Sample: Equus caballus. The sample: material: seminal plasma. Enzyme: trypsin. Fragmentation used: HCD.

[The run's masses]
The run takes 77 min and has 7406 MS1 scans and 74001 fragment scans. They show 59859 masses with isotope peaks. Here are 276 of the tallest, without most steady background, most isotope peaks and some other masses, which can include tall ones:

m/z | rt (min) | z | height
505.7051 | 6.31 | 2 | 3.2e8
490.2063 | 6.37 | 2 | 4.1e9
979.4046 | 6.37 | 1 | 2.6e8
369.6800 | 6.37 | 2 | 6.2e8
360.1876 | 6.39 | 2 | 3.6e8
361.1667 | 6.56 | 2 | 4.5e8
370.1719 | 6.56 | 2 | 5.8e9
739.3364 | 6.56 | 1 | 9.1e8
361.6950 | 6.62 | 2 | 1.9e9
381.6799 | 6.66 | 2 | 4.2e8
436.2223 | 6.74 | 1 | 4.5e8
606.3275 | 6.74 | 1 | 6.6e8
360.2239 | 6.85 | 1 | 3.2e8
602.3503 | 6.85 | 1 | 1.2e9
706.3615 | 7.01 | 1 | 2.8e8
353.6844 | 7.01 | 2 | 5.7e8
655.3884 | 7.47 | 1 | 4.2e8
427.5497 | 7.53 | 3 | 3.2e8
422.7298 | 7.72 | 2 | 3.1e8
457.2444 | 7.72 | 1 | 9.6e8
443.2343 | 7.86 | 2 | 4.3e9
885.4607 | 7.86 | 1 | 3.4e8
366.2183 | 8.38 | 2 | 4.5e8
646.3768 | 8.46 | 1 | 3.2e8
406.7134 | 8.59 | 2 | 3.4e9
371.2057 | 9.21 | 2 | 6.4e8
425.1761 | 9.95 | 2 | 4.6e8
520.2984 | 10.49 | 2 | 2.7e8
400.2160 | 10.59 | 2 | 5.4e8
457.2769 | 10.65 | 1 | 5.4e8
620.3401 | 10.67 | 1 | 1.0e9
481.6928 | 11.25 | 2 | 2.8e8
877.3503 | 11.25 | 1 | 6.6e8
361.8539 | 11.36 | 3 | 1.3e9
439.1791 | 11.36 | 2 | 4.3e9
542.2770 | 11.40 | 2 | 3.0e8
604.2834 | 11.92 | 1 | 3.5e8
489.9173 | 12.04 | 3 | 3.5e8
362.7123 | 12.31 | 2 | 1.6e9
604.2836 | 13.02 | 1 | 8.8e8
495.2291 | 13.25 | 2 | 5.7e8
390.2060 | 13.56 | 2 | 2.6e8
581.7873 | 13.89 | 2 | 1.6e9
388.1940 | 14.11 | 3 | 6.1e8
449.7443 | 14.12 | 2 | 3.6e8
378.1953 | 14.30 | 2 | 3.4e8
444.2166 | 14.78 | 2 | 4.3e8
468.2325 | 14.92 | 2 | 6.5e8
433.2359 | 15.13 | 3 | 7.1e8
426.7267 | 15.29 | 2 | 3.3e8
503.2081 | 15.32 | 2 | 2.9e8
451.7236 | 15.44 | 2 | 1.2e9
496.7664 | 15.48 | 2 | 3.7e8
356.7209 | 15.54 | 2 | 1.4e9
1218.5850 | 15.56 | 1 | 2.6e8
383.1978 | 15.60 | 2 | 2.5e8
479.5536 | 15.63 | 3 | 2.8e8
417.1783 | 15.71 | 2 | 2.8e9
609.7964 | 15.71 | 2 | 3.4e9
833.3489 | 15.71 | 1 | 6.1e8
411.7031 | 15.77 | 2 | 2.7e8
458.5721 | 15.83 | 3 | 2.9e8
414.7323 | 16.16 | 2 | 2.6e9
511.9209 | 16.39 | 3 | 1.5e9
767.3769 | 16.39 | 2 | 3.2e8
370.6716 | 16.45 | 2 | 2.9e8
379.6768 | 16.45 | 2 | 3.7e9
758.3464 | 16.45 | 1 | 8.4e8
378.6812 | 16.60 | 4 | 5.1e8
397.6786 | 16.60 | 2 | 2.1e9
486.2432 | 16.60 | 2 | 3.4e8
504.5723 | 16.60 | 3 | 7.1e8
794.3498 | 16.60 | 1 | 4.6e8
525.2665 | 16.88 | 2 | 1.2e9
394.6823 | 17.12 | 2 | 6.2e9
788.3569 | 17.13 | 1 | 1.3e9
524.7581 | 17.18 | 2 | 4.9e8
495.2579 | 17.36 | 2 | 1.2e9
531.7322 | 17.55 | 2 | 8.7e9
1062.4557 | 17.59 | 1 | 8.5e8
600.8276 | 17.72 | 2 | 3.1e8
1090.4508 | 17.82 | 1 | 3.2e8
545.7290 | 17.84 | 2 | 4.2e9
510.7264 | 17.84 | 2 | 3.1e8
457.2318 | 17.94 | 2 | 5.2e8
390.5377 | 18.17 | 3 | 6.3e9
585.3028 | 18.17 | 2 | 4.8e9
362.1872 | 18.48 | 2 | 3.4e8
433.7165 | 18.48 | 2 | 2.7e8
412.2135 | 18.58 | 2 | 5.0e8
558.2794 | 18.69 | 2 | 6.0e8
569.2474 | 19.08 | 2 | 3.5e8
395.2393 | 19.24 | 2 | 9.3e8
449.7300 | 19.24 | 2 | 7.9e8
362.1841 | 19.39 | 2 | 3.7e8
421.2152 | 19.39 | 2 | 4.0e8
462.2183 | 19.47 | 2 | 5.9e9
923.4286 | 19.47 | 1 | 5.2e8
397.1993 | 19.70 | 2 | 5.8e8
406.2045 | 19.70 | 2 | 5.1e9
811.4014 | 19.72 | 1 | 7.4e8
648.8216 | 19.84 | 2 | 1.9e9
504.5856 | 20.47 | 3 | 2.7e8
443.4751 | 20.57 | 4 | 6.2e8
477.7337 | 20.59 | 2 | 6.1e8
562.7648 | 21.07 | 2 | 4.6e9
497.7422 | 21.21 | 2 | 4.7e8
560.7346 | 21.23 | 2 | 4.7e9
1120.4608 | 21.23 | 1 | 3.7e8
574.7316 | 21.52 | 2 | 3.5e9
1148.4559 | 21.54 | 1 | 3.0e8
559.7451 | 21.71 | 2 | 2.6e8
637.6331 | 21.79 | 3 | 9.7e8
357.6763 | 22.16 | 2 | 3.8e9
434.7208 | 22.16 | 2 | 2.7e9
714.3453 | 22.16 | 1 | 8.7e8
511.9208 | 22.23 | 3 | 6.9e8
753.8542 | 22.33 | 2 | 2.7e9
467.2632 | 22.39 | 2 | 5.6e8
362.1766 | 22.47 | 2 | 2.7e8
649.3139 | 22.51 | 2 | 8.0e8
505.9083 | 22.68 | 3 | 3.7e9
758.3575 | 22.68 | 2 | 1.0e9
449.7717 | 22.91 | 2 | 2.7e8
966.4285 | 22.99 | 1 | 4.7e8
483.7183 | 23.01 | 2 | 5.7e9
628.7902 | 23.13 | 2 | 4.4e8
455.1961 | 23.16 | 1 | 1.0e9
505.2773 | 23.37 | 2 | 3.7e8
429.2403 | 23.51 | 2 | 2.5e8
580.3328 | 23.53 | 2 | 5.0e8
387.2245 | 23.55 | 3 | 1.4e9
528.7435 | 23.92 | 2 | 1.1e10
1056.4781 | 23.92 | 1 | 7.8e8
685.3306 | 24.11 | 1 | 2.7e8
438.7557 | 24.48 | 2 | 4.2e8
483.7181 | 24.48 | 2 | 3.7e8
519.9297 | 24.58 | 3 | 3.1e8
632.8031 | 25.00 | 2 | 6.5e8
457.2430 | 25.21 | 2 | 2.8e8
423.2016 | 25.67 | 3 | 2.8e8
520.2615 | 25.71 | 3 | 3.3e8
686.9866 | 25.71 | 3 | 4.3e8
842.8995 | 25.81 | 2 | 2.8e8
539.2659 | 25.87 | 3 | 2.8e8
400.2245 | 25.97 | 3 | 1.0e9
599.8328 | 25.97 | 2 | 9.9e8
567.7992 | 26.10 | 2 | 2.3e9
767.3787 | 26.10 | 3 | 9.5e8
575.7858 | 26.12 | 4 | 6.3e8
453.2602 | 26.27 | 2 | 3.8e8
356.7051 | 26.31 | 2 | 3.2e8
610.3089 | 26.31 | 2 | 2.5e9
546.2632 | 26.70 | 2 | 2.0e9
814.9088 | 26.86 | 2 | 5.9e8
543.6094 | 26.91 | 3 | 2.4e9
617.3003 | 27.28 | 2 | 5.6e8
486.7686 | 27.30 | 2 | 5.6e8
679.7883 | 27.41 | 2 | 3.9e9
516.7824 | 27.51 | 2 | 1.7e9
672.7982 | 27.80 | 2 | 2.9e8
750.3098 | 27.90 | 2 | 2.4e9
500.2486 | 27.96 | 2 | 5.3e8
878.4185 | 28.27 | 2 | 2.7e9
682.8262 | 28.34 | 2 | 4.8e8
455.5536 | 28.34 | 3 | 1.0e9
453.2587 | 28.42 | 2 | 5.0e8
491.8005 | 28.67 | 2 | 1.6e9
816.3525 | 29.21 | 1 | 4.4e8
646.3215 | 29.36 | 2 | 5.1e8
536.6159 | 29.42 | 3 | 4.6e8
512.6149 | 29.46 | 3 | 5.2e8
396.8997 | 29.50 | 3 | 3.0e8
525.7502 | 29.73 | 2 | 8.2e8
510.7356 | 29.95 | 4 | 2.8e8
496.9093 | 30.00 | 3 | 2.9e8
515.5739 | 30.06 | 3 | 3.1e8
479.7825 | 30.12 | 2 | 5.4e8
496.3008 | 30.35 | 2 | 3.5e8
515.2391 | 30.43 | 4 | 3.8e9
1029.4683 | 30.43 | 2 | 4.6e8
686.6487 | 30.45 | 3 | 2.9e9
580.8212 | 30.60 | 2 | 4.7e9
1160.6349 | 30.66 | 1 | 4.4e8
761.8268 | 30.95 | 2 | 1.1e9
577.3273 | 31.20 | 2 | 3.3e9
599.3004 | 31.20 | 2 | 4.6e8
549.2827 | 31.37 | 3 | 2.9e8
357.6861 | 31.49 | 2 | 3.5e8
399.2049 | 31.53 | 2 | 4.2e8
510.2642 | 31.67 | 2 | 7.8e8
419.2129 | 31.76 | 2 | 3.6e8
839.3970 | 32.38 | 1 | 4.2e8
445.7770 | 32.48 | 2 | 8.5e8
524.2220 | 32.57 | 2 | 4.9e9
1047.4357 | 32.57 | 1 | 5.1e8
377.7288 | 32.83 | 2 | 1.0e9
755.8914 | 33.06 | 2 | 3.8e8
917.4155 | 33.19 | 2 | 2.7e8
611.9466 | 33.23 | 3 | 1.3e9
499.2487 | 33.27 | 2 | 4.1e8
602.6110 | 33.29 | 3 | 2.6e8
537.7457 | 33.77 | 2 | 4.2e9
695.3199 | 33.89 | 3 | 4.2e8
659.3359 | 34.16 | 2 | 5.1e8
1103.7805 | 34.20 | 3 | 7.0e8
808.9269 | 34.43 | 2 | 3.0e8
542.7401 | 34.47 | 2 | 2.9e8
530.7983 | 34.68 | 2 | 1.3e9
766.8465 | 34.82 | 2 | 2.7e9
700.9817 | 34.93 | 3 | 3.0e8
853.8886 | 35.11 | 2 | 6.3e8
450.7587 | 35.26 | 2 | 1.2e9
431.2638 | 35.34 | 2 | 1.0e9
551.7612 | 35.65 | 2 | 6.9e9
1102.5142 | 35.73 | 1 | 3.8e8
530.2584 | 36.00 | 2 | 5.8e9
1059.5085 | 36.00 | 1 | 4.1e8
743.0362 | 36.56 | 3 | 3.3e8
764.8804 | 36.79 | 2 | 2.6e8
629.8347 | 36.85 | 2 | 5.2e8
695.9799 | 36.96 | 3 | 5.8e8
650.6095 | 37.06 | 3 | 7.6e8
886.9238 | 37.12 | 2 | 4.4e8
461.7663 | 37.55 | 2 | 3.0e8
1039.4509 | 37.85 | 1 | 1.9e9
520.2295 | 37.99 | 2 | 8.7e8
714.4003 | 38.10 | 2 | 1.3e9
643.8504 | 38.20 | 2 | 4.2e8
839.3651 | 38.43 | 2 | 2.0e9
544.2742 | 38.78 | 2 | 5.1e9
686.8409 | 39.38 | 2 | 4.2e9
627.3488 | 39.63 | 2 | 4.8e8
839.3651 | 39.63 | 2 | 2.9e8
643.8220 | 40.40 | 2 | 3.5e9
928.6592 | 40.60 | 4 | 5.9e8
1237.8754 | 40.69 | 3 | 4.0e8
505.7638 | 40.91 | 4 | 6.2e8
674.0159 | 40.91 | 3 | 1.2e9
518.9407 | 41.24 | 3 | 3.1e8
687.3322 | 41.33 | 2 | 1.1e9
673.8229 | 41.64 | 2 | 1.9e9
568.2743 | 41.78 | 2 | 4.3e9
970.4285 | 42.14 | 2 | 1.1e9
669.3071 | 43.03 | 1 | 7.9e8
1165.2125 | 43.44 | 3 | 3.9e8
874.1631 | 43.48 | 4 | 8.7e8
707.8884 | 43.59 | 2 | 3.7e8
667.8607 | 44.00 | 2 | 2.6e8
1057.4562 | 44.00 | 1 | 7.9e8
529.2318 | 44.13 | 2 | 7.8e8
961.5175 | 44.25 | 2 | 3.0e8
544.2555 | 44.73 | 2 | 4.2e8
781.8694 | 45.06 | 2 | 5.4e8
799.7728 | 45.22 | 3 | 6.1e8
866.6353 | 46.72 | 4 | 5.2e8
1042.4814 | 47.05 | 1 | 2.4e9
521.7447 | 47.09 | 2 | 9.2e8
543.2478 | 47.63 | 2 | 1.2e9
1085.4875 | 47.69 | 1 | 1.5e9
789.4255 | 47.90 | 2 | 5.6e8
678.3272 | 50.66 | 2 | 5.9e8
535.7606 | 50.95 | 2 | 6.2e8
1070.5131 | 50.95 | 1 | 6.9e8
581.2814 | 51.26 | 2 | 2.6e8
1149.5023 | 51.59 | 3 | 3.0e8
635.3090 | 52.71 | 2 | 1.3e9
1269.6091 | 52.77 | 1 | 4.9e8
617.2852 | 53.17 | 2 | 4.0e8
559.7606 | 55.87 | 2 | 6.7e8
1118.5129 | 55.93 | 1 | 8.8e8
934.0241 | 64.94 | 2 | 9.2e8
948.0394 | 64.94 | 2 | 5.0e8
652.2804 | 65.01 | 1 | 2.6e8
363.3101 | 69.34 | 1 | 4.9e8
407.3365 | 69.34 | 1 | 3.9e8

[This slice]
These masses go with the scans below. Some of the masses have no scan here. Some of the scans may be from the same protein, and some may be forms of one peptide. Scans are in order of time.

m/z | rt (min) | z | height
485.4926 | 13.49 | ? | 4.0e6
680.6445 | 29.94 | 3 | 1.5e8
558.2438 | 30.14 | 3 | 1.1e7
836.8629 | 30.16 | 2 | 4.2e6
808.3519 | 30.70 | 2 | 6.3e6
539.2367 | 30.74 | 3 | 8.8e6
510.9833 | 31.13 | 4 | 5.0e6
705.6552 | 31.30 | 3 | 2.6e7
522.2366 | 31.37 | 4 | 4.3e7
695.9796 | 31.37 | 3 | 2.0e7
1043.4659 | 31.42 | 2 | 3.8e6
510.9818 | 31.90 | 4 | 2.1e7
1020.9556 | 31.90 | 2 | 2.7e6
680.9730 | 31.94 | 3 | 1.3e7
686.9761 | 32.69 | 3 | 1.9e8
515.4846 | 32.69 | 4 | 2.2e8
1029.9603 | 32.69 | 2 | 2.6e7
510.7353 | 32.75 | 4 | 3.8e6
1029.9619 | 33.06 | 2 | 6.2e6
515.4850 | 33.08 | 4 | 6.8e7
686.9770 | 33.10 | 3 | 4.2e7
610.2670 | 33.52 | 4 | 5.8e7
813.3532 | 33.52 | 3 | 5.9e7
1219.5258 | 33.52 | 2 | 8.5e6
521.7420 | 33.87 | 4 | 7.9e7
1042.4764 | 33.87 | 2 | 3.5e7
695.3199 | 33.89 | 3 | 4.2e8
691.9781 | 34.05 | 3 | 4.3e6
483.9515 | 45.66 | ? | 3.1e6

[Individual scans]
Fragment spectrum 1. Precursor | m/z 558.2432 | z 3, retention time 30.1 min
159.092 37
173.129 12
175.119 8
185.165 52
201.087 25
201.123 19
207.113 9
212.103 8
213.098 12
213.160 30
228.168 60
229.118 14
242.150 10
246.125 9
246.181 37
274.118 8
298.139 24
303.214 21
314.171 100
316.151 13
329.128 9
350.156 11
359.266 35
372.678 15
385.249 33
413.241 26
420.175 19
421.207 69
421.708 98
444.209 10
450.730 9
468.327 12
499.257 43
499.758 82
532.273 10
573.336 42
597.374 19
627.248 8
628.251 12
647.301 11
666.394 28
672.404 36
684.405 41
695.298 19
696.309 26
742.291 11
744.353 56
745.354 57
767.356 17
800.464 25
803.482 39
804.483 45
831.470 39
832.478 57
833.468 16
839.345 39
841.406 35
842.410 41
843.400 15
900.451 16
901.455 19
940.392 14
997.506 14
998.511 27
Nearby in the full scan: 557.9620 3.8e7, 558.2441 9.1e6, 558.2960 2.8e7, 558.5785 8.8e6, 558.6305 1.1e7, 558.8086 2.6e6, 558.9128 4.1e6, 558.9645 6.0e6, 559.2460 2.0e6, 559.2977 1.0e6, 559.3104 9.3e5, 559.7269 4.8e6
Sequence: ISWC(cam)SVTPNYDHHG (90%)
Peak annotations: 213.098 y2, 350.156 y3, 628.251 y5, 742.291 y6, 839.345 y7, 420.175 y7^2, 940.392 y8, 201.123 b2, 173.129 a2, 159.092 imm. W

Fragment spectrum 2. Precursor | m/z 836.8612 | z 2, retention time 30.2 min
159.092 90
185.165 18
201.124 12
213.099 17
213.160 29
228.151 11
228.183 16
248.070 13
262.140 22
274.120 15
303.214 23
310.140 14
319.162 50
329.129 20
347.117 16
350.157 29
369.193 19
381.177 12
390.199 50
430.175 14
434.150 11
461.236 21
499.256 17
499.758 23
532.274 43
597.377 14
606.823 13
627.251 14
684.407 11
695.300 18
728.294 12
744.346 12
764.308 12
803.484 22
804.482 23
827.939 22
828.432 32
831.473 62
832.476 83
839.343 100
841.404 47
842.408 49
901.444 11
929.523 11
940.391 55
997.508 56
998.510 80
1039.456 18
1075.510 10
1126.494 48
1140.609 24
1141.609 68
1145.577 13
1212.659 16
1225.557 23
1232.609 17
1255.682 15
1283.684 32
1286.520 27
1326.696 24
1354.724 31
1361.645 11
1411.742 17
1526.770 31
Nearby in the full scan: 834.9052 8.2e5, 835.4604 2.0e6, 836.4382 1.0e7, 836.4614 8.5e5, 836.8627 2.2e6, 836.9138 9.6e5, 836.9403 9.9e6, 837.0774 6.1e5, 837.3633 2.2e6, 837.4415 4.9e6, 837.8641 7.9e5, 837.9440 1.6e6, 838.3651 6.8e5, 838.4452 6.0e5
The same neutral mass as scan 1, in a different charge state and at about the same time. The peaks in common include that scan's b2, y2, y3, y7 and y8.
Sequence: ISWC(cam)SVTPNYDHHG (99%)
Peak annotations: 213.099 y2, 350.157 y3, 839.343 y7, 940.391 y8, 1039.456 y9, 1126.494 y10, 1286.520 y11, 201.124 b2, 728.294 y12-17^2, 369.193 b3-18, 434.150 internal SWC(cam), 627.251 internal PNYDH, 764.308 internal PNYDHH, 159.092 imm. W

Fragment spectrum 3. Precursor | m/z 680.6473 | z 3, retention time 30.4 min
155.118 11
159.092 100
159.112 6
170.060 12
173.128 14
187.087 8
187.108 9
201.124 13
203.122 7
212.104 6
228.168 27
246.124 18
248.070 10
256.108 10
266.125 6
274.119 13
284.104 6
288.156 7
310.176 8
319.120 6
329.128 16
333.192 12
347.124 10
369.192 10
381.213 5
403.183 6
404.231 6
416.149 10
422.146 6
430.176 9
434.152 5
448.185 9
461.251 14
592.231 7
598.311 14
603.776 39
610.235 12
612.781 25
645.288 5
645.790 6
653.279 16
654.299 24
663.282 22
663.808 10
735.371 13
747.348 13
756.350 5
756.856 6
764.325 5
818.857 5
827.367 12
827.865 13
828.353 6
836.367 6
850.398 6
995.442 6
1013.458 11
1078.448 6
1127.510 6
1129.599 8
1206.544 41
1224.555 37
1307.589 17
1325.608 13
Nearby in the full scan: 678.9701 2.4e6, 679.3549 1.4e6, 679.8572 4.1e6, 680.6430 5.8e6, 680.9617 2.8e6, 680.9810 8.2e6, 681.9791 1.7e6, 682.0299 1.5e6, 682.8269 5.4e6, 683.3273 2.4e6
Sequence: not identified

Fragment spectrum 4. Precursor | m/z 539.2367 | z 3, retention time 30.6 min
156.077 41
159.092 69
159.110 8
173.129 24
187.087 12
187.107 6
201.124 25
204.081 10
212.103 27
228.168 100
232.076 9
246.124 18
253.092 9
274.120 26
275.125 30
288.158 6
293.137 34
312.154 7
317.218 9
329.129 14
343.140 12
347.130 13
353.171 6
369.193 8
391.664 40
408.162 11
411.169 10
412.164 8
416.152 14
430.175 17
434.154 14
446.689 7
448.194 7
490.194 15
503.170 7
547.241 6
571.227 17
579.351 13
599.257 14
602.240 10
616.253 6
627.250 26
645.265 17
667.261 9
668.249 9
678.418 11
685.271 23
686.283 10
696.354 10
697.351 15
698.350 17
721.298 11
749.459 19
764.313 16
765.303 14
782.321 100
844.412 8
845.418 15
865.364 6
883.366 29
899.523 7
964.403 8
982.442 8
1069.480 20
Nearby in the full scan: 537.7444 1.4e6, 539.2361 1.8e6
Compared with scan 1, this peptide measures about 57.02 Da lighter. Recurring here: scan 1's b2. Shifted by that mass: that scan's y2 to 156.077 (y1 here), y3 to 293.137 (y2 here), y5 to 571.227 (y4 here), y6 to 685.271 (y5 here), y7 to 782.321 (y6 here).
Sequence: ISWC(cam)SVTPNYDHH (99%)
Peak annotations: 156.077 y1, 293.137 y2, 408.162 y3, 571.227 y4, 685.271 y5, 343.140 y5^2, 782.321 y6, 391.664 y6^2, 883.366 y7, 982.442 y8, 1069.480 y9, 201.124 b2, 547.241 b4, 275.125 y2-18, 667.261 y5-18, 668.249 y5-17, 764.313 y6-18, 765.303 y6-17, 865.364 y7-18, 369.193 b3-18, 616.253 b5-18, 173.129 a2, 187.107 internal SV, 212.103 internal PN, 246.124 internal SW-28, 253.092 internal DH, 274.120 internal SW, 288.158 internal SVT, 490.194 internal PNYD, 627.250 internal PNYDH, 159.092 imm. W

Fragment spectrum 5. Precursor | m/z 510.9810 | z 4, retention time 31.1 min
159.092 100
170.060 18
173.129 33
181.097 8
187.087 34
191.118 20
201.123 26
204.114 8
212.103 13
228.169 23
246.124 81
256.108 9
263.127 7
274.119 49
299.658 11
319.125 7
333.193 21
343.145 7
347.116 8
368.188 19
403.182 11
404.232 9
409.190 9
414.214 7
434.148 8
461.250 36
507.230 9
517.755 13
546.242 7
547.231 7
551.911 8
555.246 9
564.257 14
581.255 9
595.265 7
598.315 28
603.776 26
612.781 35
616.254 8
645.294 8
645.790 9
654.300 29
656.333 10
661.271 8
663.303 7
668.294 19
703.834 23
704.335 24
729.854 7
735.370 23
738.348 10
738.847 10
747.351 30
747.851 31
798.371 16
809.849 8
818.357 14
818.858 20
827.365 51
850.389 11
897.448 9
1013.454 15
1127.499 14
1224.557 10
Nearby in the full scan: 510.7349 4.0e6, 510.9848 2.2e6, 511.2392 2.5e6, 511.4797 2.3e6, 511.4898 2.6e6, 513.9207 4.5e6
Sequence: unknown

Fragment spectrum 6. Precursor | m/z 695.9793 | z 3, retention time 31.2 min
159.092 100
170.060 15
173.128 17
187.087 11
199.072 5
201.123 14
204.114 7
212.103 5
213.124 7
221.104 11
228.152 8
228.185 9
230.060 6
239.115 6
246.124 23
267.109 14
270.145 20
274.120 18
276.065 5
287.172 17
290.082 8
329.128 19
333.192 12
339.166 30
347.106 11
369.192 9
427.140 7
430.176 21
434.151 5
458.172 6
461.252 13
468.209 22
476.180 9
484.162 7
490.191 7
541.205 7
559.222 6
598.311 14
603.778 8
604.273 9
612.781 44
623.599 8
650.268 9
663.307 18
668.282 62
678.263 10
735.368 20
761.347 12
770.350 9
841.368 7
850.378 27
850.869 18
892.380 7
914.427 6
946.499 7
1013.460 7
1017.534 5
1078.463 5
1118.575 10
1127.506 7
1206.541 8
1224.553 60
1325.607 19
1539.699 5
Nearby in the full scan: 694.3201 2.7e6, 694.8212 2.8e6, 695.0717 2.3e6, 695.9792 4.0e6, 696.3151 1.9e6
Sequence: ISWC(cam)S(fo)VTPNYDHHGAWK (90%)
Peak annotations: 333.192 y2, 461.252 y4, 598.311 y5, 735.368 y6, 1013.460 y8, 1127.506 y9, 1224.553 y10, 612.781 y10^2, 1325.607 y11, 663.307 y11^2, 1539.699 y13, 770.350 y13^2, 850.378 y14^2, 201.123 b2, 1206.541 y10-18, 603.778 y10-18^2, 604.273 y10-17^2, 761.347 y13-18^2, 841.368 y14-18^2, 369.192 b3-18, 173.128 a2, 212.103 internal PN, 246.124 internal SW-28, 274.120 internal SW, 276.065 internal C(cam)S(fo), 434.151 internal SWC(cam), 476.180 internal C(cam)S(fo)VT, 490.191 internal PNYD, 159.092 imm. W

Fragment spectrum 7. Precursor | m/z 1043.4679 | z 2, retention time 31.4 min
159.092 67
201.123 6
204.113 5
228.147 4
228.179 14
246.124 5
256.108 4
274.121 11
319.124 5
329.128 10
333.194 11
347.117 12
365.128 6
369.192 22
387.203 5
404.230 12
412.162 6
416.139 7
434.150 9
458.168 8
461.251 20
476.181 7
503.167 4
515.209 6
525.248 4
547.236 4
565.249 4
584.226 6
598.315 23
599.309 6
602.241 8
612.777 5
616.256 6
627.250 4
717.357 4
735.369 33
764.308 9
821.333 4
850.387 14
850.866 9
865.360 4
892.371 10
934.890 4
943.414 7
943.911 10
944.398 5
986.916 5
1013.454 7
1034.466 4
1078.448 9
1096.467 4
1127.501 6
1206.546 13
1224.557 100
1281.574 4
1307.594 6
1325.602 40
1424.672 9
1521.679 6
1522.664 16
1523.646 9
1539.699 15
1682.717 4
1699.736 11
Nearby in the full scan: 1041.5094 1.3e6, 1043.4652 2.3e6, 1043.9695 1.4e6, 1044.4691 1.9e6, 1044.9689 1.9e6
Same neutral mass as scan 6, at another charge and at about the same time. Recurring here: scan 6's y5, y6, y8, y9, y10, y10^2, y11 and y13.
Sequence: ISWC(cam)S(fo)VTPNYDHHGAWK (90%)
Peak annotations: 333.194 y2, 404.230 y3, 461.251 y4, 598.315 y5, 735.369 y6, 850.387 y7, 1013.454 y8, 1127.501 y9, 1224.557 y10, 612.777 y10^2, 1325.602 y11, 1424.672 y12, 1539.699 y13, 1699.736 y14, 943.414 y15^2, 986.916 y16^2, 201.123 b2, 387.203 b3, 547.236 b4, 1682.717 b14, 1206.546 y10-18, 1307.594 y11-18, 1521.679 y13-18, 1522.664 y13-17, 934.890 y15-17^2, 369.192 b3-18, 1034.466 precursor-18^2, 246.124 internal SW-28, 256.108 internal SW-18, 274.121 internal SW, 319.124 internal WC(cam)-28, 347.117 internal WC(cam), 416.139 internal SWC(cam)-18, 434.150 internal SWC(cam), 476.181 internal C(cam)S(fo)VT, 627.250 internal PNYDH, 764.308 internal PNYDHH, 159.092 imm. W, 943.911 y15^2 iso1

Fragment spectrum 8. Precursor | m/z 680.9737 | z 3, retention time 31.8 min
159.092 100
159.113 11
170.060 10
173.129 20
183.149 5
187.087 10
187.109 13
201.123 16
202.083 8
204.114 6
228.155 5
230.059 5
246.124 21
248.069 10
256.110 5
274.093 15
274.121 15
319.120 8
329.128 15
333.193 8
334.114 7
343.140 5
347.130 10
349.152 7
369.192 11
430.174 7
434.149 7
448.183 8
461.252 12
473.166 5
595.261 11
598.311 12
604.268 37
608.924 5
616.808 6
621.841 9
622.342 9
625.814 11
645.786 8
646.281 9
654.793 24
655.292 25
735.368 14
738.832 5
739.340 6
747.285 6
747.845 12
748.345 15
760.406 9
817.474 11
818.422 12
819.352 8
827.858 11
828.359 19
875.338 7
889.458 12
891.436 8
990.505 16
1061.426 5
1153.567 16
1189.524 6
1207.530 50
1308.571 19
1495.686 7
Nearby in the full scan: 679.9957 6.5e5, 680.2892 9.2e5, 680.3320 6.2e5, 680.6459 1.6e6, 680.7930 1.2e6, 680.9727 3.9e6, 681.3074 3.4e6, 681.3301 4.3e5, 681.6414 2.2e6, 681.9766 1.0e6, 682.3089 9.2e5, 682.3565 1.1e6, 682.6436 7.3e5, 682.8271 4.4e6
Compared with scan 6, this peptide measures about 45.02 Da lighter. Recurring here: that scan's b2, y2, y4, y5 and y6. Moved by the same mass, divided by the ion's charge: that scan's y13^2 to 747.845, y14^2 to 827.858.
Sequence: ISWC(cam)SVTPN(-nh3)YDHHGAWK (70%) or another sequence or form (30%)
Peak annotations: 333.193 y2, 461.252 y4, 598.311 y5, 735.368 y6, 1207.530 y10, 604.268 y10^2, 1308.571 y11, 654.793 y11^2, 747.845 y13^2, 827.858 y14^2, 201.123 b2, 819.352 b14^2, 1189.524 y10-18, 595.261 y10-18^2, 645.786 y11-18^2, 646.281 y11-17^2, 738.832 y13-18^2, 369.192 b3-18, 173.129 a2, 159.113 internal SV-28, 187.109 internal SV, 230.059 internal C(cam)S-18, 246.124 internal SW-28, 248.069 internal C(cam)S, 256.110 internal SW-18, 274.121 internal SW, 434.149 internal SWC(cam), 448.183 internal C(cam)SVT, 473.166 internal PN(-nh3)YD, 747.285 internal PN(-nh3)YDHH, 159.092 imm. W, 655.292 y11^2 iso1, 739.340 y13-18^2 iso1, 748.345 y13^2 iso1, 828.359 y14^2 iso1

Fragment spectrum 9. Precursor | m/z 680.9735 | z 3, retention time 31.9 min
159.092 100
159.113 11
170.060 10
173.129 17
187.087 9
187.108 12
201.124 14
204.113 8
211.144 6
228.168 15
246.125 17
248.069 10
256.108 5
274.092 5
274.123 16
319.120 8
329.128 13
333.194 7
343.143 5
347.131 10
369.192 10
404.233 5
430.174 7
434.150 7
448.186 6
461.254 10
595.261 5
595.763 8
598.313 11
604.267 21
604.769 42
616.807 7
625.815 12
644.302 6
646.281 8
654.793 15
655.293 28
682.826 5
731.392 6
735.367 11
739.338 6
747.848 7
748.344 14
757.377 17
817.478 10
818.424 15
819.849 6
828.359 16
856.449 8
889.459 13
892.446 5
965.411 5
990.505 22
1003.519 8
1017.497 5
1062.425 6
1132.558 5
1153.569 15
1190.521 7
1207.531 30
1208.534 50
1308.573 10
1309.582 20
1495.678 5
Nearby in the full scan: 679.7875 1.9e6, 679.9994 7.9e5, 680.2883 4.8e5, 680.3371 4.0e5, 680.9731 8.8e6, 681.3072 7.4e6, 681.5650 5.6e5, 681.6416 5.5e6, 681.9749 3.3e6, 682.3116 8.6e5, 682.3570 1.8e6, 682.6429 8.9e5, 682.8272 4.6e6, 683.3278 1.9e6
Against scan 6, the neutral mass is about 45.02 Da lighter. Recurring here: scan 6's b2, y2, y4, y5 and y6. Shifted by that mass, divided by the ion's charge: that scan's y13^2 to 747.848.
Sequence: ISWC(cam)SVTPN(-nh3)YDHHGAWK (70%) or another sequence or form (30%)
Peak annotations: 333.194 y2, 404.233 y3, 461.254 y4, 598.313 y5, 735.367 y6, 1207.531 y10, 604.267 y10^2, 1308.573 y11, 654.793 y11^2, 747.848 y13^2, 201.124 b2, 1190.521 y10-17, 595.261 y10-18^2, 595.763 y10-17^2, 646.281 y11-17^2, 739.338 y13-17^2, 369.192 b3-18, 173.129 a2, 434.150 internal SWC(cam), 448.186 internal C(cam)SVT, 159.092 imm. W

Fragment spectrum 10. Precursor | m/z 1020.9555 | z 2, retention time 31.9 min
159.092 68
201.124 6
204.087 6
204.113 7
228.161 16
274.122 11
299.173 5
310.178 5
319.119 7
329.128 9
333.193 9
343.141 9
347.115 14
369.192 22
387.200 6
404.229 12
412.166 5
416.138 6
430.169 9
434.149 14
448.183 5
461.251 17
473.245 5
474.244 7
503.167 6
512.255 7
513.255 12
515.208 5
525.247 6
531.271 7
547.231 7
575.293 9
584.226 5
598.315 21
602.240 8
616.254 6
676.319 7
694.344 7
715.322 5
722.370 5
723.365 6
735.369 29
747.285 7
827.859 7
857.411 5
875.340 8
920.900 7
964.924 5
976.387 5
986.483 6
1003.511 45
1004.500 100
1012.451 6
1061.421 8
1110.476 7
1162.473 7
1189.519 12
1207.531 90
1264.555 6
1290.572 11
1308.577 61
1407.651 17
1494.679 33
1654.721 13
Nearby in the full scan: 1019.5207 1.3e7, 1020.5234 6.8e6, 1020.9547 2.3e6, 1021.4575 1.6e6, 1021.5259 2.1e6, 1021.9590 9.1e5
Relative to scan 6, the neutral mass is about 45.02 Da lighter. Recurring here: that scan's b2, y2, y4, y5 and y6. Shifted by that mass, divided by the ion's charge: that scan's y13 to 1494.679, y14^2 to 827.859.
Sequence: ISWC(cam)SVTPN(-nh3)YDHHGAWK (70%) or another sequence or form (30%)
Peak annotations: 333.193 y2, 404.229 y3, 461.251 y4, 598.315 y5, 735.369 y6, 1110.476 y9, 1207.531 y10, 1308.577 y11, 1407.651 y12, 1494.679 y13, 1654.721 y14, 827.859 y14^2, 920.900 y15^2, 201.124 b2, 387.200 b3, 547.231 b4, 1189.519 y10-18, 1290.572 y11-18, 369.192 b3-18, 616.254 b5-18, 715.322 b6-18, 1012.451 precursor-17^2, 347.115 internal WC(cam), 416.138 internal SWC(cam)-18, 434.149 internal SWC(cam), 747.285 internal PN(-nh3)YDHH, 159.092 imm. W

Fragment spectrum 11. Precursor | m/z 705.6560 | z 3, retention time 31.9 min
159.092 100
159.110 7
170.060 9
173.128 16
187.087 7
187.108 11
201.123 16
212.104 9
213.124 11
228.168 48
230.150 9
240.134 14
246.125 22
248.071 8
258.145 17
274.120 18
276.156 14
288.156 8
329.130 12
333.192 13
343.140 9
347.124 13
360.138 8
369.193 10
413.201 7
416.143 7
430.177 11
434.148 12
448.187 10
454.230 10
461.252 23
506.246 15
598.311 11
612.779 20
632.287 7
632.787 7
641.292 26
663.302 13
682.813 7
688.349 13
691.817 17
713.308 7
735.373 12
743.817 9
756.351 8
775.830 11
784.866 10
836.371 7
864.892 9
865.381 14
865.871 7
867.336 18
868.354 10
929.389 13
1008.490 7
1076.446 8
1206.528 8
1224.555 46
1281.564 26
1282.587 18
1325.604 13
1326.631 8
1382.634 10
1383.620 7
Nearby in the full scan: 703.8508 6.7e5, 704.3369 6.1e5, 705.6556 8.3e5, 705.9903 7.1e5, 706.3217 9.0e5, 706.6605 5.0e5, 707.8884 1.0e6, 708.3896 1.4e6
Sequence: ISWC(cam)SVTPNYD(cam)HHGAWK (25%) or ISWC(cam)SVTPNYDH(cam)HGAWK (5%) or another sequence or form (70%)
Peak annotations for the leading candidate: 333.192 y2, 461.252 y4, 598.311 y5, 735.373 y6, 1281.564 y10, 641.292 y10^2, 1382.634 y11, 691.817 y11^2, 784.866 y13^2, 864.892 y14^2, 201.123 b2, 632.287 y10-18^2, 632.787 y10-17^2, 682.813 y11-18^2, 369.193 b3-18, 173.128 a2, 288.156 internal SVT, 434.148 internal SWC(cam), 448.187 internal C(cam)SVT, 159.092 imm. W

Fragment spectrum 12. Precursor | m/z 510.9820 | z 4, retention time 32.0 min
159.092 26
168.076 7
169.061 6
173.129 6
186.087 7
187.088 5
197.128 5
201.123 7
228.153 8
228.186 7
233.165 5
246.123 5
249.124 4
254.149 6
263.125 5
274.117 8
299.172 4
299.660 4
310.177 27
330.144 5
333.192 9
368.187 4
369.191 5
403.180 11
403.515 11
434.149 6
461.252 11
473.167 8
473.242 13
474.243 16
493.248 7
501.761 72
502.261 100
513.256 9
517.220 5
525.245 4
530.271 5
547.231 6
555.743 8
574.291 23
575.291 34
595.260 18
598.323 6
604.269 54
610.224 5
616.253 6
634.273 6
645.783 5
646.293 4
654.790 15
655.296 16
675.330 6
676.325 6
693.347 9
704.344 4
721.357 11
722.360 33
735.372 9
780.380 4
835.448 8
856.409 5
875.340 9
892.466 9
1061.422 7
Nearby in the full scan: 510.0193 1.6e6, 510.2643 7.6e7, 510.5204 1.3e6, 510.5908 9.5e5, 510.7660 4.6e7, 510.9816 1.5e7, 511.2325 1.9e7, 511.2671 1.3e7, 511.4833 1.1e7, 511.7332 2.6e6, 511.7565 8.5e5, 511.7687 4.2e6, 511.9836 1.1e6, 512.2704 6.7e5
Relative to scan 6, the neutral mass is about 45.02 Da lighter. The peaks in common include that scan's b2, y2, y4 and y6.
Sequence: ISWC(cam)SVTPN(-nh3)YDHHGAWK (70%) or another sequence or form (30%)
Peak annotations: 333.192 y2, 461.252 y4, 299.660 y5^2, 735.372 y6, 368.187 y6^2, 555.743 y9^2, 604.269 y10^2, 403.180 y10^3, 654.790 y11^2, 201.123 b2, 547.231 b4, 634.273 b5, 595.260 y10-18^2, 645.783 y11-18^2, 369.191 b3-18, 616.253 b5-18, 173.129 a2, 434.149 internal SWC(cam), 473.167 internal PN(-nh3)YD, 610.224 internal PN(-nh3)YDH, 159.092 imm. W, 403.515 y10^3 iso1, 655.296 y11^2 iso1

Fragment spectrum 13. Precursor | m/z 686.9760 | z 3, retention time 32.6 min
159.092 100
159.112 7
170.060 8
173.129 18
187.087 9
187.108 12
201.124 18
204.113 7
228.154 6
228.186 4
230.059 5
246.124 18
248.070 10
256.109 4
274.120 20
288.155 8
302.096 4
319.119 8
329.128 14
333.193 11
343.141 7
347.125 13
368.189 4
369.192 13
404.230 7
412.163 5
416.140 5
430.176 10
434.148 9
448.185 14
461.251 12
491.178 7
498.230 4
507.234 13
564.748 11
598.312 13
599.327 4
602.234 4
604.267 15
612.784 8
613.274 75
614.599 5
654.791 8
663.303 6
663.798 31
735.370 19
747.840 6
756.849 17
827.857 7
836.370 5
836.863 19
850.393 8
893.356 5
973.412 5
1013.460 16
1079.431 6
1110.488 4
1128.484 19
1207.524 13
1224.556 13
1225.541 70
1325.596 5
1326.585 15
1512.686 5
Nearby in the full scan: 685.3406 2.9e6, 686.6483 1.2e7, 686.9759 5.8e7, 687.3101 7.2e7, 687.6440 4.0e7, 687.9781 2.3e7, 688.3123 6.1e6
Against scan 6, the neutral mass is about 27.01 Da lighter. Recurring here: that scan's b2, y2, y4, y5, y6 and y8. Shifted by that mass, divided by the ion's charge: scan 6's y13 to 1512.686, y13^2 to 756.849, y14^2 to 836.863.
Sequence: ISWC(cam)SVTPN(deam)YDHHGAWK (99%)
Peak annotations: 333.193 y2, 404.230 y3, 461.251 y4, 598.312 y5, 735.370 y6, 368.189 y6^2, 850.393 y7, 1013.460 y8, 507.234 y8^2, 1128.484 y9, 564.748 y9^2, 1225.541 y10, 613.274 y10^2, 1326.585 y11, 663.798 y11^2, 1512.686 y13, 756.849 y13^2, 836.863 y14^2, 973.412 y16^2, 201.124 b2, 498.230 y8-18^2, 1207.524 y10-18, 604.267 y10-18^2, 654.791 y11-18^2, 747.840 y13-18^2, 827.857 y14-18^2, 369.192 b3-18, 173.129 a2, 159.112 internal SV-28, 187.108 internal SV, 230.059 internal C(cam)S-18, 246.124 internal SW-28, 248.070 internal C(cam)S, 256.109 internal SW-18, 274.120 internal SW, 288.155 internal SVT, 416.140 internal SWC(cam)-18, 434.148 internal SWC(cam), 448.185 internal C(cam)SVT, 491.178 internal PN(deam)YD, 159.092 imm. W

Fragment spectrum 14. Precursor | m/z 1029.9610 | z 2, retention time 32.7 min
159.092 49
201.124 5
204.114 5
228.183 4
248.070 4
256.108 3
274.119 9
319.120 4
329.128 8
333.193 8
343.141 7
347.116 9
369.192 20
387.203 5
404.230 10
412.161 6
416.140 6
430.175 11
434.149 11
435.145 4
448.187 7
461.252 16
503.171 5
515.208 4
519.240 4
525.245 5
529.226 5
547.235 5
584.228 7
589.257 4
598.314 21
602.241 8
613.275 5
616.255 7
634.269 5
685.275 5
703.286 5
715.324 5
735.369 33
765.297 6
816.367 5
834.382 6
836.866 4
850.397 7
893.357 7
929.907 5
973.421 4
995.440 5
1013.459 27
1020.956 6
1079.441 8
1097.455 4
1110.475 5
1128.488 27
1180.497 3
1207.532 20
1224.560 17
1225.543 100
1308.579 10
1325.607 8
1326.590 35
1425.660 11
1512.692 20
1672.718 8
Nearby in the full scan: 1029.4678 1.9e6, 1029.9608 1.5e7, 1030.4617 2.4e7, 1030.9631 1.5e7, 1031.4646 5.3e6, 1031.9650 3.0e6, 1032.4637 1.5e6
Same neutral mass as scan 13, in a different charge state and at about the same time. Shared peaks include scan 13's y8, y9, y10, y10^2, y11, y13, y14^2 and y16^2.
Sequence: ISWC(cam)SVTPN(deam)YDHHGAWK (99%)
Peak annotations: 333.193 y2, 404.230 y3, 461.252 y4, 598.314 y5, 735.369 y6, 850.397 y7, 1013.459 y8, 1128.488 y9, 1225.543 y10, 613.275 y10^2, 1326.590 y11, 1425.660 y12, 1512.692 y13, 1672.718 y14, 836.866 y14^2, 929.907 y15^2, 973.421 y16^2, 201.124 b2, 387.203 b3, 547.235 b4, 634.269 b5, 834.382 b7, 1110.475 y9-18, 1207.532 y10-18, 1308.579 y11-18, 369.192 b3-18, 529.226 b4-18, 616.255 b5-18, 715.324 b6-18, 816.367 b7-18, 519.240 a4, 1020.956 precursor-18^2, 248.070 internal C(cam)S, 256.108 internal SW-18, 274.119 internal SW, 347.116 internal WC(cam), 416.140 internal SWC(cam)-18, 434.149 internal SWC(cam), 448.187 internal C(cam)SVT, 765.297 internal PN(deam)YDHH, 159.092 imm. W

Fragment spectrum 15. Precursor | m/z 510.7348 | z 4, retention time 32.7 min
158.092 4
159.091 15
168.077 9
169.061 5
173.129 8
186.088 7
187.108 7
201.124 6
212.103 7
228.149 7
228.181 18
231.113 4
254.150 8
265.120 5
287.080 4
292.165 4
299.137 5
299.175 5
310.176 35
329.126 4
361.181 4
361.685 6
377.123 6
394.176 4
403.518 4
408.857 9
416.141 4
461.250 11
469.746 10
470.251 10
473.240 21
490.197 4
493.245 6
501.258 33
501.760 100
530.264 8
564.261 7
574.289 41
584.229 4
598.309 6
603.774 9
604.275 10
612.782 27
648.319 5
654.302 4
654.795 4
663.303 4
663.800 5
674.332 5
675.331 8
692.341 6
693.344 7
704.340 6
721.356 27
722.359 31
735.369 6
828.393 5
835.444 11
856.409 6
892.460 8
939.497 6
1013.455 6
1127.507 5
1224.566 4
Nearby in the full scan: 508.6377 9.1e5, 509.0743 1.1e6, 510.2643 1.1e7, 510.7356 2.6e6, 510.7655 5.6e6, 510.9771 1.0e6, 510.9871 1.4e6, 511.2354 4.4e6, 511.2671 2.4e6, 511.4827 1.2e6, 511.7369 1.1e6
Sequence: ISWC(cam)S(-h2o)VTPNYDHHGAWK (20%) or ISWC(cam)SVT(-h2o)PNYDHHGAWK (15%) or another sequence or form (65%)
Peak annotations for the leading candidate: 461.250 y4, 598.309 y5, 735.369 y6, 1013.455 y8, 1127.507 y9, 564.261 y9^2, 1224.566 y10, 612.782 y10^2, 408.857 y10^3, 663.303 y11^2, 201.124 b2, 603.774 y10-18^2, 604.275 y10-17^2, 654.302 y11-18^2, 654.795 y11-17^2, 173.129 a2, 329.126 internal C(cam)S(-h2o)V, 416.141 internal WC(cam)S(-h2o), 490.197 internal PNYD, 159.091 imm. W, 663.800 y11^2 iso1

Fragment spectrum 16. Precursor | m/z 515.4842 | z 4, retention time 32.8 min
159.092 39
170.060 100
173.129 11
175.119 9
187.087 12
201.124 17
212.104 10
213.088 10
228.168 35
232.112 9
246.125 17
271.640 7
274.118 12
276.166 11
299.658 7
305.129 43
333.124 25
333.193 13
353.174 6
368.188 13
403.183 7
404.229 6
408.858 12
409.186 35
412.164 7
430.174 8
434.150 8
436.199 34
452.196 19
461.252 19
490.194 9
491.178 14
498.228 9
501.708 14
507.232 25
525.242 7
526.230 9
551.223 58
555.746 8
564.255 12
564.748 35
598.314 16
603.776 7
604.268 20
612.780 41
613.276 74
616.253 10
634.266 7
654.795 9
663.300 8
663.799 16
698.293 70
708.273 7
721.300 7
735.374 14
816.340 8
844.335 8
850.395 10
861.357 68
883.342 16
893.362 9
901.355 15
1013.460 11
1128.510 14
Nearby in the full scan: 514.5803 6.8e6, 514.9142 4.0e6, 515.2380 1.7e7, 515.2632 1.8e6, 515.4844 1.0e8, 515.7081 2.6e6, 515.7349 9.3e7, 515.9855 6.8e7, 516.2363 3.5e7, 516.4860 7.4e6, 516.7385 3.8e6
Same neutral mass as scan 14, in a different charge state and at about the same time. Recurring here: scan 14's y2, y3, y4, y5, y6, y7, y8 and y10^2.
Sequence: ISWC(cam)SVTPN(deam)YDHHGAWK (95%)
Peak annotations: 333.193 y2, 404.229 y3, 461.252 y4, 598.314 y5, 299.658 y5^2, 735.374 y6, 368.188 y6^2, 850.395 y7, 1013.460 y8, 507.232 y8^2, 564.748 y9^2, 613.276 y10^2, 409.186 y10^3, 663.799 y11^2, 201.124 b2, 634.266 b5, 498.228 y8-18^2, 555.746 y9-18^2, 604.268 y10-18^2, 654.795 y11-18^2, 616.253 b5-18, 173.129 a2, 403.183 internal HHGA, 434.150 internal SWC(cam), 491.178 internal PN(deam)YD, 159.092 imm. W

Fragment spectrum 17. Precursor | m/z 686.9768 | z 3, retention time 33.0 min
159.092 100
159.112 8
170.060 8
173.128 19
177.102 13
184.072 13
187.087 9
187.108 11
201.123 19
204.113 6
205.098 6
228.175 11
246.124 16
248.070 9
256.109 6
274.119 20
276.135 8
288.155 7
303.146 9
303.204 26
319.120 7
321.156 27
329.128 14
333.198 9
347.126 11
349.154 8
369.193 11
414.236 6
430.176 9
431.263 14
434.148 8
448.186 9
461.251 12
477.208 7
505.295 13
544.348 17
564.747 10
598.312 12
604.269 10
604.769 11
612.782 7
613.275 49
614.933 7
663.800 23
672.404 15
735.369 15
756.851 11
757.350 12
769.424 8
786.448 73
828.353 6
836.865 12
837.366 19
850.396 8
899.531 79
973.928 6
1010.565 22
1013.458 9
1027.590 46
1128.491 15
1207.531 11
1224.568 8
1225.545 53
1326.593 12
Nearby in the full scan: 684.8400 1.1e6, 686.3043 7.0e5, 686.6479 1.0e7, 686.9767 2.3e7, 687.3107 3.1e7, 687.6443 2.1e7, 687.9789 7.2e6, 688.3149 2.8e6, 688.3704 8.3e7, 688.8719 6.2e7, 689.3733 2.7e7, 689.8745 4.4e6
Same neutral mass as scan 16, at another charge and at about the same time. The peaks in common include scan 16's y4, y5, y6, y7, y8, y9^2, y10^2 and y11^2.
Sequence: ISWC(cam)SVTPN(deam)YDHHGAWK (99%)
Peak annotations: 333.198 y2, 461.251 y4, 598.312 y5, 735.369 y6, 850.396 y7, 1013.458 y8, 1128.491 y9, 564.747 y9^2, 1225.545 y10, 613.275 y10^2, 1326.593 y11, 663.800 y11^2, 756.851 y13^2, 836.865 y14^2, 201.123 b2, 828.353 b14^2, 1207.531 y10-18, 604.269 y10-18^2, 604.769 y10-17^2, 369.193 b3-18, 173.128 a2, 159.112 internal SV-28, 187.108 internal SV, 246.124 internal SW-28, 248.070 internal C(cam)S, 256.109 internal SW-18, 274.119 internal SW, 288.155 internal SVT, 434.148 internal SWC(cam), 448.186 internal C(cam)SVT, 159.092 imm. W, 757.350 y13^2 iso1, 837.366 y14^2 iso1

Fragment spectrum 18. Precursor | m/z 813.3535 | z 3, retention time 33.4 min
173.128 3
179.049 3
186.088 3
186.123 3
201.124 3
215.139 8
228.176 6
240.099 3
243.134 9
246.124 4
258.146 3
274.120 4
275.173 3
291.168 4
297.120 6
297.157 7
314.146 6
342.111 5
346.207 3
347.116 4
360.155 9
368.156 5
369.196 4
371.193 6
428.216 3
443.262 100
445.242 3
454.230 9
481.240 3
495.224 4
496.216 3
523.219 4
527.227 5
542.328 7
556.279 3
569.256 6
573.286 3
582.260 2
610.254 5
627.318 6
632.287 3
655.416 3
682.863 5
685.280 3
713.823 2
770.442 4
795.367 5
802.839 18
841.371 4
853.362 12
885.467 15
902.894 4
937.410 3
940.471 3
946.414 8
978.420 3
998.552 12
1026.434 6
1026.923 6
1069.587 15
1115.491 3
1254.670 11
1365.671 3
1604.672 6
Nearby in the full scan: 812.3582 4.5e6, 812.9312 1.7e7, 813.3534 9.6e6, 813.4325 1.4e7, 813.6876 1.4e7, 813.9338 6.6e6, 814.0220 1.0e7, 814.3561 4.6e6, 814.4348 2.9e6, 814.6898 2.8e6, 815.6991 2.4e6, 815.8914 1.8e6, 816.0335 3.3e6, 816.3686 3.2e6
Against scan 2, the neutral mass is about 765.33 Da heavier. Recurring here: scan 2's b2. Shifted by that mass: that scan's y2 to 978.420 (y7 here), y3 to 1115.491 (y8 here), y7 to 1604.672 (y12 here).
Sequence: ISWC(cam)SVTPNYDHHGAWK(cam)YC(cam) (90%)
Peak annotations: 179.049 y1, 342.111 y2, 527.227 y3, 841.371 y6, 978.420 y7, 1115.491 y8, 1604.672 y12, 802.839 y12^2, 853.362 y13^2, 902.894 y14^2, 946.414 y15^2, 1026.434 y16^2, 201.124 b2, 937.410 y15-18^2, 369.196 b3-18, 173.128 a2

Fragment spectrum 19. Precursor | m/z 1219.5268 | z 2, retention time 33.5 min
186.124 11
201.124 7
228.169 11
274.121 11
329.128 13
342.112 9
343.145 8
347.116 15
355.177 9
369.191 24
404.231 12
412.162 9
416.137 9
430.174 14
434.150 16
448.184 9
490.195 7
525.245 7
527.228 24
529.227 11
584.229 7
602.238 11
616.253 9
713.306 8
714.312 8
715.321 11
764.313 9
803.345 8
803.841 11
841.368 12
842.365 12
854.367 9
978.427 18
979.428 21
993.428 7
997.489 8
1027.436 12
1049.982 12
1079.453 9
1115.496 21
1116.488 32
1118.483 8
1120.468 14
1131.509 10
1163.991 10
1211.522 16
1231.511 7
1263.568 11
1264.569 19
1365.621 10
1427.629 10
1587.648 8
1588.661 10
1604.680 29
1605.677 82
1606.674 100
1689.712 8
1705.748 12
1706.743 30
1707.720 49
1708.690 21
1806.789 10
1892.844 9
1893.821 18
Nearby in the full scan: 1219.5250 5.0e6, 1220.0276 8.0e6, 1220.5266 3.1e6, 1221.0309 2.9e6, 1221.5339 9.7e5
Same neutral mass as scan 18, in a different charge state and at about the same time. The peaks in common include that scan's b2, y2, y3, y6, y7, y8 and y12.
Sequence: ISWC(cam)SVTPNYDHHGAWK(cam)YC(cam) (90%)
Peak annotations: 342.112 y2, 527.228 y3, 713.306 y4, 841.368 y6, 978.427 y7, 1115.496 y8, 1604.680 y12, 1705.748 y13, 201.124 b2, 1587.648 y12-17, 369.191 b3-18, 529.227 b4-18, 616.253 b5-18, 715.321 b6-18, 1707.720 b15-18, 854.367 b15-18^2, 1893.821 b16-18, 416.137 internal SWC(cam)-18, 434.150 internal SWC(cam), 448.184 internal C(cam)SVT, 490.195 internal PNYD, 764.313 internal PNYDHH, 842.365 y6 iso1, 979.428 y7 iso1, 1588.661 y12-17 iso1

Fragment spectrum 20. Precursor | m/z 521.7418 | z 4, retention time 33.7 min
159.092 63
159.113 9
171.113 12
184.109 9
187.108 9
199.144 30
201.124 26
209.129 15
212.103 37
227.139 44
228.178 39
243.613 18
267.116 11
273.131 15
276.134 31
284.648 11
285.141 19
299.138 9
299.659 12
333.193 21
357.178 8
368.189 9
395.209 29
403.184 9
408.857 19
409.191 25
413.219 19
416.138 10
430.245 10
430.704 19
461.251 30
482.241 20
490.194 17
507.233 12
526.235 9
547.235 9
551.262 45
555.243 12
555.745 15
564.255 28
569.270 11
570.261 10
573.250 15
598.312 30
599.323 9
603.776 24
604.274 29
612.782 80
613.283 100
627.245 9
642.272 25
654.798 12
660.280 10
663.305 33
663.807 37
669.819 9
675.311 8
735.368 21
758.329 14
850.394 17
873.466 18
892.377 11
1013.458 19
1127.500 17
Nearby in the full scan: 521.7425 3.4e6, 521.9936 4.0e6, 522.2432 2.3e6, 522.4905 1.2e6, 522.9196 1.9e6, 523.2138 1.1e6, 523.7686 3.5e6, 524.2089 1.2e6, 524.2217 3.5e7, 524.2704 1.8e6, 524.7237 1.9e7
Compared with scan 6, this peptide measures about 1.98 Da lighter. Recurring here: that scan's y2, y4, y5, y6, y8, y9, y10^2 and y11^2.
Sequence: (+26)-ISWC(cam)SVTPNYDHHGAWK (85%) or another sequence or form (15%)
Peak annotations: 333.193 y2, 461.251 y4, 598.312 y5, 299.659 y5^2, 735.368 y6, 368.189 y6^2, 850.394 y7, 1013.458 y8, 507.233 y8^2, 1127.500 y9, 564.255 y9^2, 612.782 y10^2, 408.857 y10^3, 663.305 y11^2, 227.139 b2, 413.219 b3, 573.250 b4, 660.280 b5, 555.745 y9-17^2, 603.776 y10-18^2, 604.274 y10-17^2, 654.798 y11-17^2, 209.129 b2-18, 395.209 b3-18, 555.243 b4-18, 642.272 b5-18, 199.144 a2, 159.113 internal SV-28, 184.109 internal PN-28, 187.108 internal SV, 201.124 internal VT, 212.103 internal PN, 403.184 internal HHGA, 490.194 internal PNYD, 159.092 imm. W, 409.191 y10^3 iso1, 613.283 y10^2 iso1, 663.807 y11^2 iso1

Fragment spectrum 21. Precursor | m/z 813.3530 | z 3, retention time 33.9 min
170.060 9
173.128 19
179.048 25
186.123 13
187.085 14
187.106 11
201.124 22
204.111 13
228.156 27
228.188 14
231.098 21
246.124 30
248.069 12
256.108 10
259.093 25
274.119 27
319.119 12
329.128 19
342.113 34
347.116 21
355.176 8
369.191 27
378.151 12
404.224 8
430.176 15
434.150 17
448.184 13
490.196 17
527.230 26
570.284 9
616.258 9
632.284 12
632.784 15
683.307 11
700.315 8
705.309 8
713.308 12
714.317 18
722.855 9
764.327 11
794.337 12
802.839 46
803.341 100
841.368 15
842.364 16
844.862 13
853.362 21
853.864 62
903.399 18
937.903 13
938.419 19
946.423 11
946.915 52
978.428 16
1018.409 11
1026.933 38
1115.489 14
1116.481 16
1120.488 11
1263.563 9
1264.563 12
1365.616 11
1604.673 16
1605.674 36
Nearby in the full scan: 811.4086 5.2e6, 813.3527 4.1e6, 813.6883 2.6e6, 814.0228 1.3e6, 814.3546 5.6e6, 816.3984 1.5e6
Same precursor as scan 18. The peaks in common include scan 18's y3, y6, y7, y8, y12, y12^2, y13^2 and y15^2.
Sequence: ISWC(cam)SVTPNYDHHGAWK(cam)YC(cam) (90%)
Peak annotations: 179.048 y1, 342.113 y2, 527.230 y3, 713.308 y4, 841.368 y6, 978.428 y7, 1115.489 y8, 1604.673 y12, 802.839 y12^2, 853.362 y13^2, 946.423 y15^2, 201.124 b2, 937.903 y15-17^2, 369.191 b3-18, 616.258 b5-18, 173.128 a2, 434.150 internal SWC(cam), 448.184 internal C(cam)SVT, 490.196 internal PNYD

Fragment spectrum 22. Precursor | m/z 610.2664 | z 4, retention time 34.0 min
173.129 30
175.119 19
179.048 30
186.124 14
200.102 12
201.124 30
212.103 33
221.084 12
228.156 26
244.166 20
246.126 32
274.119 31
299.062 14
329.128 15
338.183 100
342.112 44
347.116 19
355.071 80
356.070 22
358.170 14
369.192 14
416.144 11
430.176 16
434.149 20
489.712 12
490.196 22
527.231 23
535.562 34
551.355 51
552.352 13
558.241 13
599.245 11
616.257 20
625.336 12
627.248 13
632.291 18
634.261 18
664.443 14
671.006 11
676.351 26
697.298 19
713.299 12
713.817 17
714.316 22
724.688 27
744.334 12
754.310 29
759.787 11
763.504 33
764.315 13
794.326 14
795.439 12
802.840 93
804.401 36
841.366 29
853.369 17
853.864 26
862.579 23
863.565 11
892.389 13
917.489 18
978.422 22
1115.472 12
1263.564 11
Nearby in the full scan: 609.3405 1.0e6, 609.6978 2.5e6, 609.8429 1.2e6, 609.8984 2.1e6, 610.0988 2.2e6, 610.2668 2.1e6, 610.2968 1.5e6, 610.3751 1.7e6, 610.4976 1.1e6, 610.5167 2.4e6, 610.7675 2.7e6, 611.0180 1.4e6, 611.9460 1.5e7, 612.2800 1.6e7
The same neutral mass as scan 21, in a different charge state and at about the same time. Shared peaks include that scan's y2, y3, y4, y6, y7, y8, y12^2 and y13^2.
Sequence: ISWC(cam)SVTPNYDHHGAWK(cam)YC(cam) (90%)
Peak annotations: 179.048 y1, 342.112 y2, 527.231 y3, 713.299 y4, 841.366 y6, 978.422 y7, 489.712 y7^2, 1115.472 y8, 558.241 y8^2, 697.298 y10^2, 754.310 y11^2, 802.840 y12^2, 535.562 y12^3, 853.369 y13^2, 201.124 b2, 634.261 b5, 794.326 y12-17^2, 369.192 b3-18, 616.257 b5-18, 173.129 a2, 434.149 internal SWC(cam), 490.196 internal PNYD, 627.248 internal PNYDH, 764.315 internal PNYDHH, 853.864 y13^2 iso1

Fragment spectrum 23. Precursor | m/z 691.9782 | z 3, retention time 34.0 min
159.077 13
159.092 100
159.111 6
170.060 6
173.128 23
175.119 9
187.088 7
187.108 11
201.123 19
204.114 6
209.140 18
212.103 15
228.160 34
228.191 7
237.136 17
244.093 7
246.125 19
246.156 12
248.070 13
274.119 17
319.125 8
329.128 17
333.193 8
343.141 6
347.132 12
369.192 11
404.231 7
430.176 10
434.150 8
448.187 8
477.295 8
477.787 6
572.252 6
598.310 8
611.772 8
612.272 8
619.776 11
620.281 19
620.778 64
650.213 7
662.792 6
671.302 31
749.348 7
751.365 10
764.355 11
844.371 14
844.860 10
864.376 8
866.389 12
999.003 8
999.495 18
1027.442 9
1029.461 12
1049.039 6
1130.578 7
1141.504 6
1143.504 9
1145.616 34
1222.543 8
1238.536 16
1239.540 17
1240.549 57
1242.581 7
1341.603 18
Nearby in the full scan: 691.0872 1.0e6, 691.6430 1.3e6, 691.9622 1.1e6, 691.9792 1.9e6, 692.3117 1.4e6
Relative to scan 6, the neutral mass is about 12.00 Da lighter. Recurring here: that scan's b2, y2 and y5. Moved by the same mass, divided by the ion's charge: that scan's y13^2 to 764.355, y14^2 to 844.371.
Sequence: ISWC(cam)SVTPNYDH(ox)HGAWK (85%) or another sequence or form (15%)
Peak annotations: 333.193 y2, 404.231 y3, 598.310 y5, 751.365 y6, 866.389 y7, 1029.461 y8, 1143.504 y9, 572.252 y9^2, 1240.549 y10, 620.778 y10^2, 1341.603 y11, 671.302 y11^2, 764.355 y13^2, 844.371 y14^2, 201.123 b2, 1222.543 y10-18, 611.772 y10-18^2, 612.272 y10-17^2, 662.792 y11-17^2, 369.192 b3-18, 173.128 a2, 159.111 internal SV-28, 187.108 internal SV, 212.103 internal PN, 246.125 internal SW-28, 248.070 internal C(cam)S, 274.119 internal SW, 434.150 internal SWC(cam), 448.187 internal C(cam)SVT, 159.092 imm. W

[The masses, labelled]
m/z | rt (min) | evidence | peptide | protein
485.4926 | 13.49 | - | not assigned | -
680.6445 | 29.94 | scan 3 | not assigned | -
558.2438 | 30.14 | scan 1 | ISWC(cam)SVTPNYDHHG | Seminal plasma protein HSP-1 (P81121)
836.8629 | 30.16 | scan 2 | ISWC(cam)SVTPNYDHHG | Seminal plasma protein HSP-1 (P81121)
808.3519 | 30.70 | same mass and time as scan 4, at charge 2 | ISWC(cam)SVTPNYDHH | Seminal plasma protein HSP-1 (P81121)
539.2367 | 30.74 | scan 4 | ISWC(cam)SVTPNYDHH | Seminal plasma protein HSP-1 (P81121)
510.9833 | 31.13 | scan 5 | not assigned | -
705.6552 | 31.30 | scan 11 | ISWC(cam)SVTPNYD(cam)HHGAWK (only a guess) | Seminal plasma protein HSP-1 (P81121), if the peptide is right
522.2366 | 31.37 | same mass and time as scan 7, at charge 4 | ISWC(cam)S(fo)VTPNYDHHGAWK | Seminal plasma protein HSP-1 (P81121)
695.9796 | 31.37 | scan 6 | ISWC(cam)S(fo)VTPNYDHHGAWK | Seminal plasma protein HSP-1 (P81121)
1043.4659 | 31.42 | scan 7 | ISWC(cam)S(fo)VTPNYDHHGAWK | Seminal plasma protein HSP-1 (P81121)
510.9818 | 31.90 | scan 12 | ISWC(cam)SVTPN(-nh3)YDHHGAWK (uncertain) | Seminal plasma protein HSP-1 (P81121), if the peptide is right
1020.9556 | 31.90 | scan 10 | ISWC(cam)SVTPN(-nh3)YDHHGAWK (uncertain) | Seminal plasma protein HSP-1 (P81121), if the peptide is right
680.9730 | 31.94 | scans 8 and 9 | ISWC(cam)SVTPN(-nh3)YDHHGAWK (uncertain) | Seminal plasma protein HSP-1 (P81121), if the peptide is right
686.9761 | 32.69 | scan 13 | ISWC(cam)SVTPN(deam)YDHHGAWK | Seminal plasma protein HSP-1 (P81121)
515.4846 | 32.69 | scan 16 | ISWC(cam)SVTPN(deam)YDHHGAWK | Seminal plasma protein HSP-1 (P81121)
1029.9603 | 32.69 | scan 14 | ISWC(cam)SVTPN(deam)YDHHGAWK | Seminal plasma protein HSP-1 (P81121)
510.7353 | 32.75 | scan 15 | ISWC(cam)S(-h2o)VTPNYDHHGAWK (only a guess) | Seminal plasma protein HSP-1 (P81121), if the peptide is right
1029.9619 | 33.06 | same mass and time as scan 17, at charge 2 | ISWC(cam)SVTPN(deam)YDHHGAWK | Seminal plasma protein HSP-1 (P81121)
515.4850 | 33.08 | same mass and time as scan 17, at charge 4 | ISWC(cam)SVTPN(deam)YDHHGAWK | Seminal plasma protein HSP-1 (P81121)
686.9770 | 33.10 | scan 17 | ISWC(cam)SVTPN(deam)YDHHGAWK | Seminal plasma protein HSP-1 (P81121)
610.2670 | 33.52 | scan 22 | ISWC(cam)SVTPNYDHHGAWK(cam)YC(cam) | Seminal plasma protein HSP-1 (P81121)
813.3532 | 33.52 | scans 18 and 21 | ISWC(cam)SVTPNYDHHGAWK(cam)YC(cam) | Seminal plasma protein HSP-1 (P81121)
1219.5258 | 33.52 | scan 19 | ISWC(cam)SVTPNYDHHGAWK(cam)YC(cam) | Seminal plasma protein HSP-1 (P81121)
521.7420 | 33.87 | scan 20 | (+26)-ISWC(cam)SVTPNYDHHGAWK | Seminal plasma protein HSP-1 (P81121)
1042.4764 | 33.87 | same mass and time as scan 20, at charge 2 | (+26)-ISWC(cam)SVTPNYDHHGAWK | Seminal plasma protein HSP-1 (P81121)
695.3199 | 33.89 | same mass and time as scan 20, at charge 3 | (+26)-ISWC(cam)SVTPNYDHHGAWK | Seminal plasma protein HSP-1 (P81121)
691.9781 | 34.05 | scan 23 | ISWC(cam)SVTPNYDH(ox)HGAWK | Seminal plasma protein HSP-1 (P81121)
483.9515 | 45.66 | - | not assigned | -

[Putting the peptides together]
- Scans 1, 2, 4, 6, 7, 13, 14, 16, 17, 18, 19, 20, 21, 22 and 23: 4 peptides of Seminal plasma protein HSP-1 (P81121). These scans cover residues 102-120 of its 120 residues. Scans 8, 9, 10, 11, 12 and 15 may belong here too.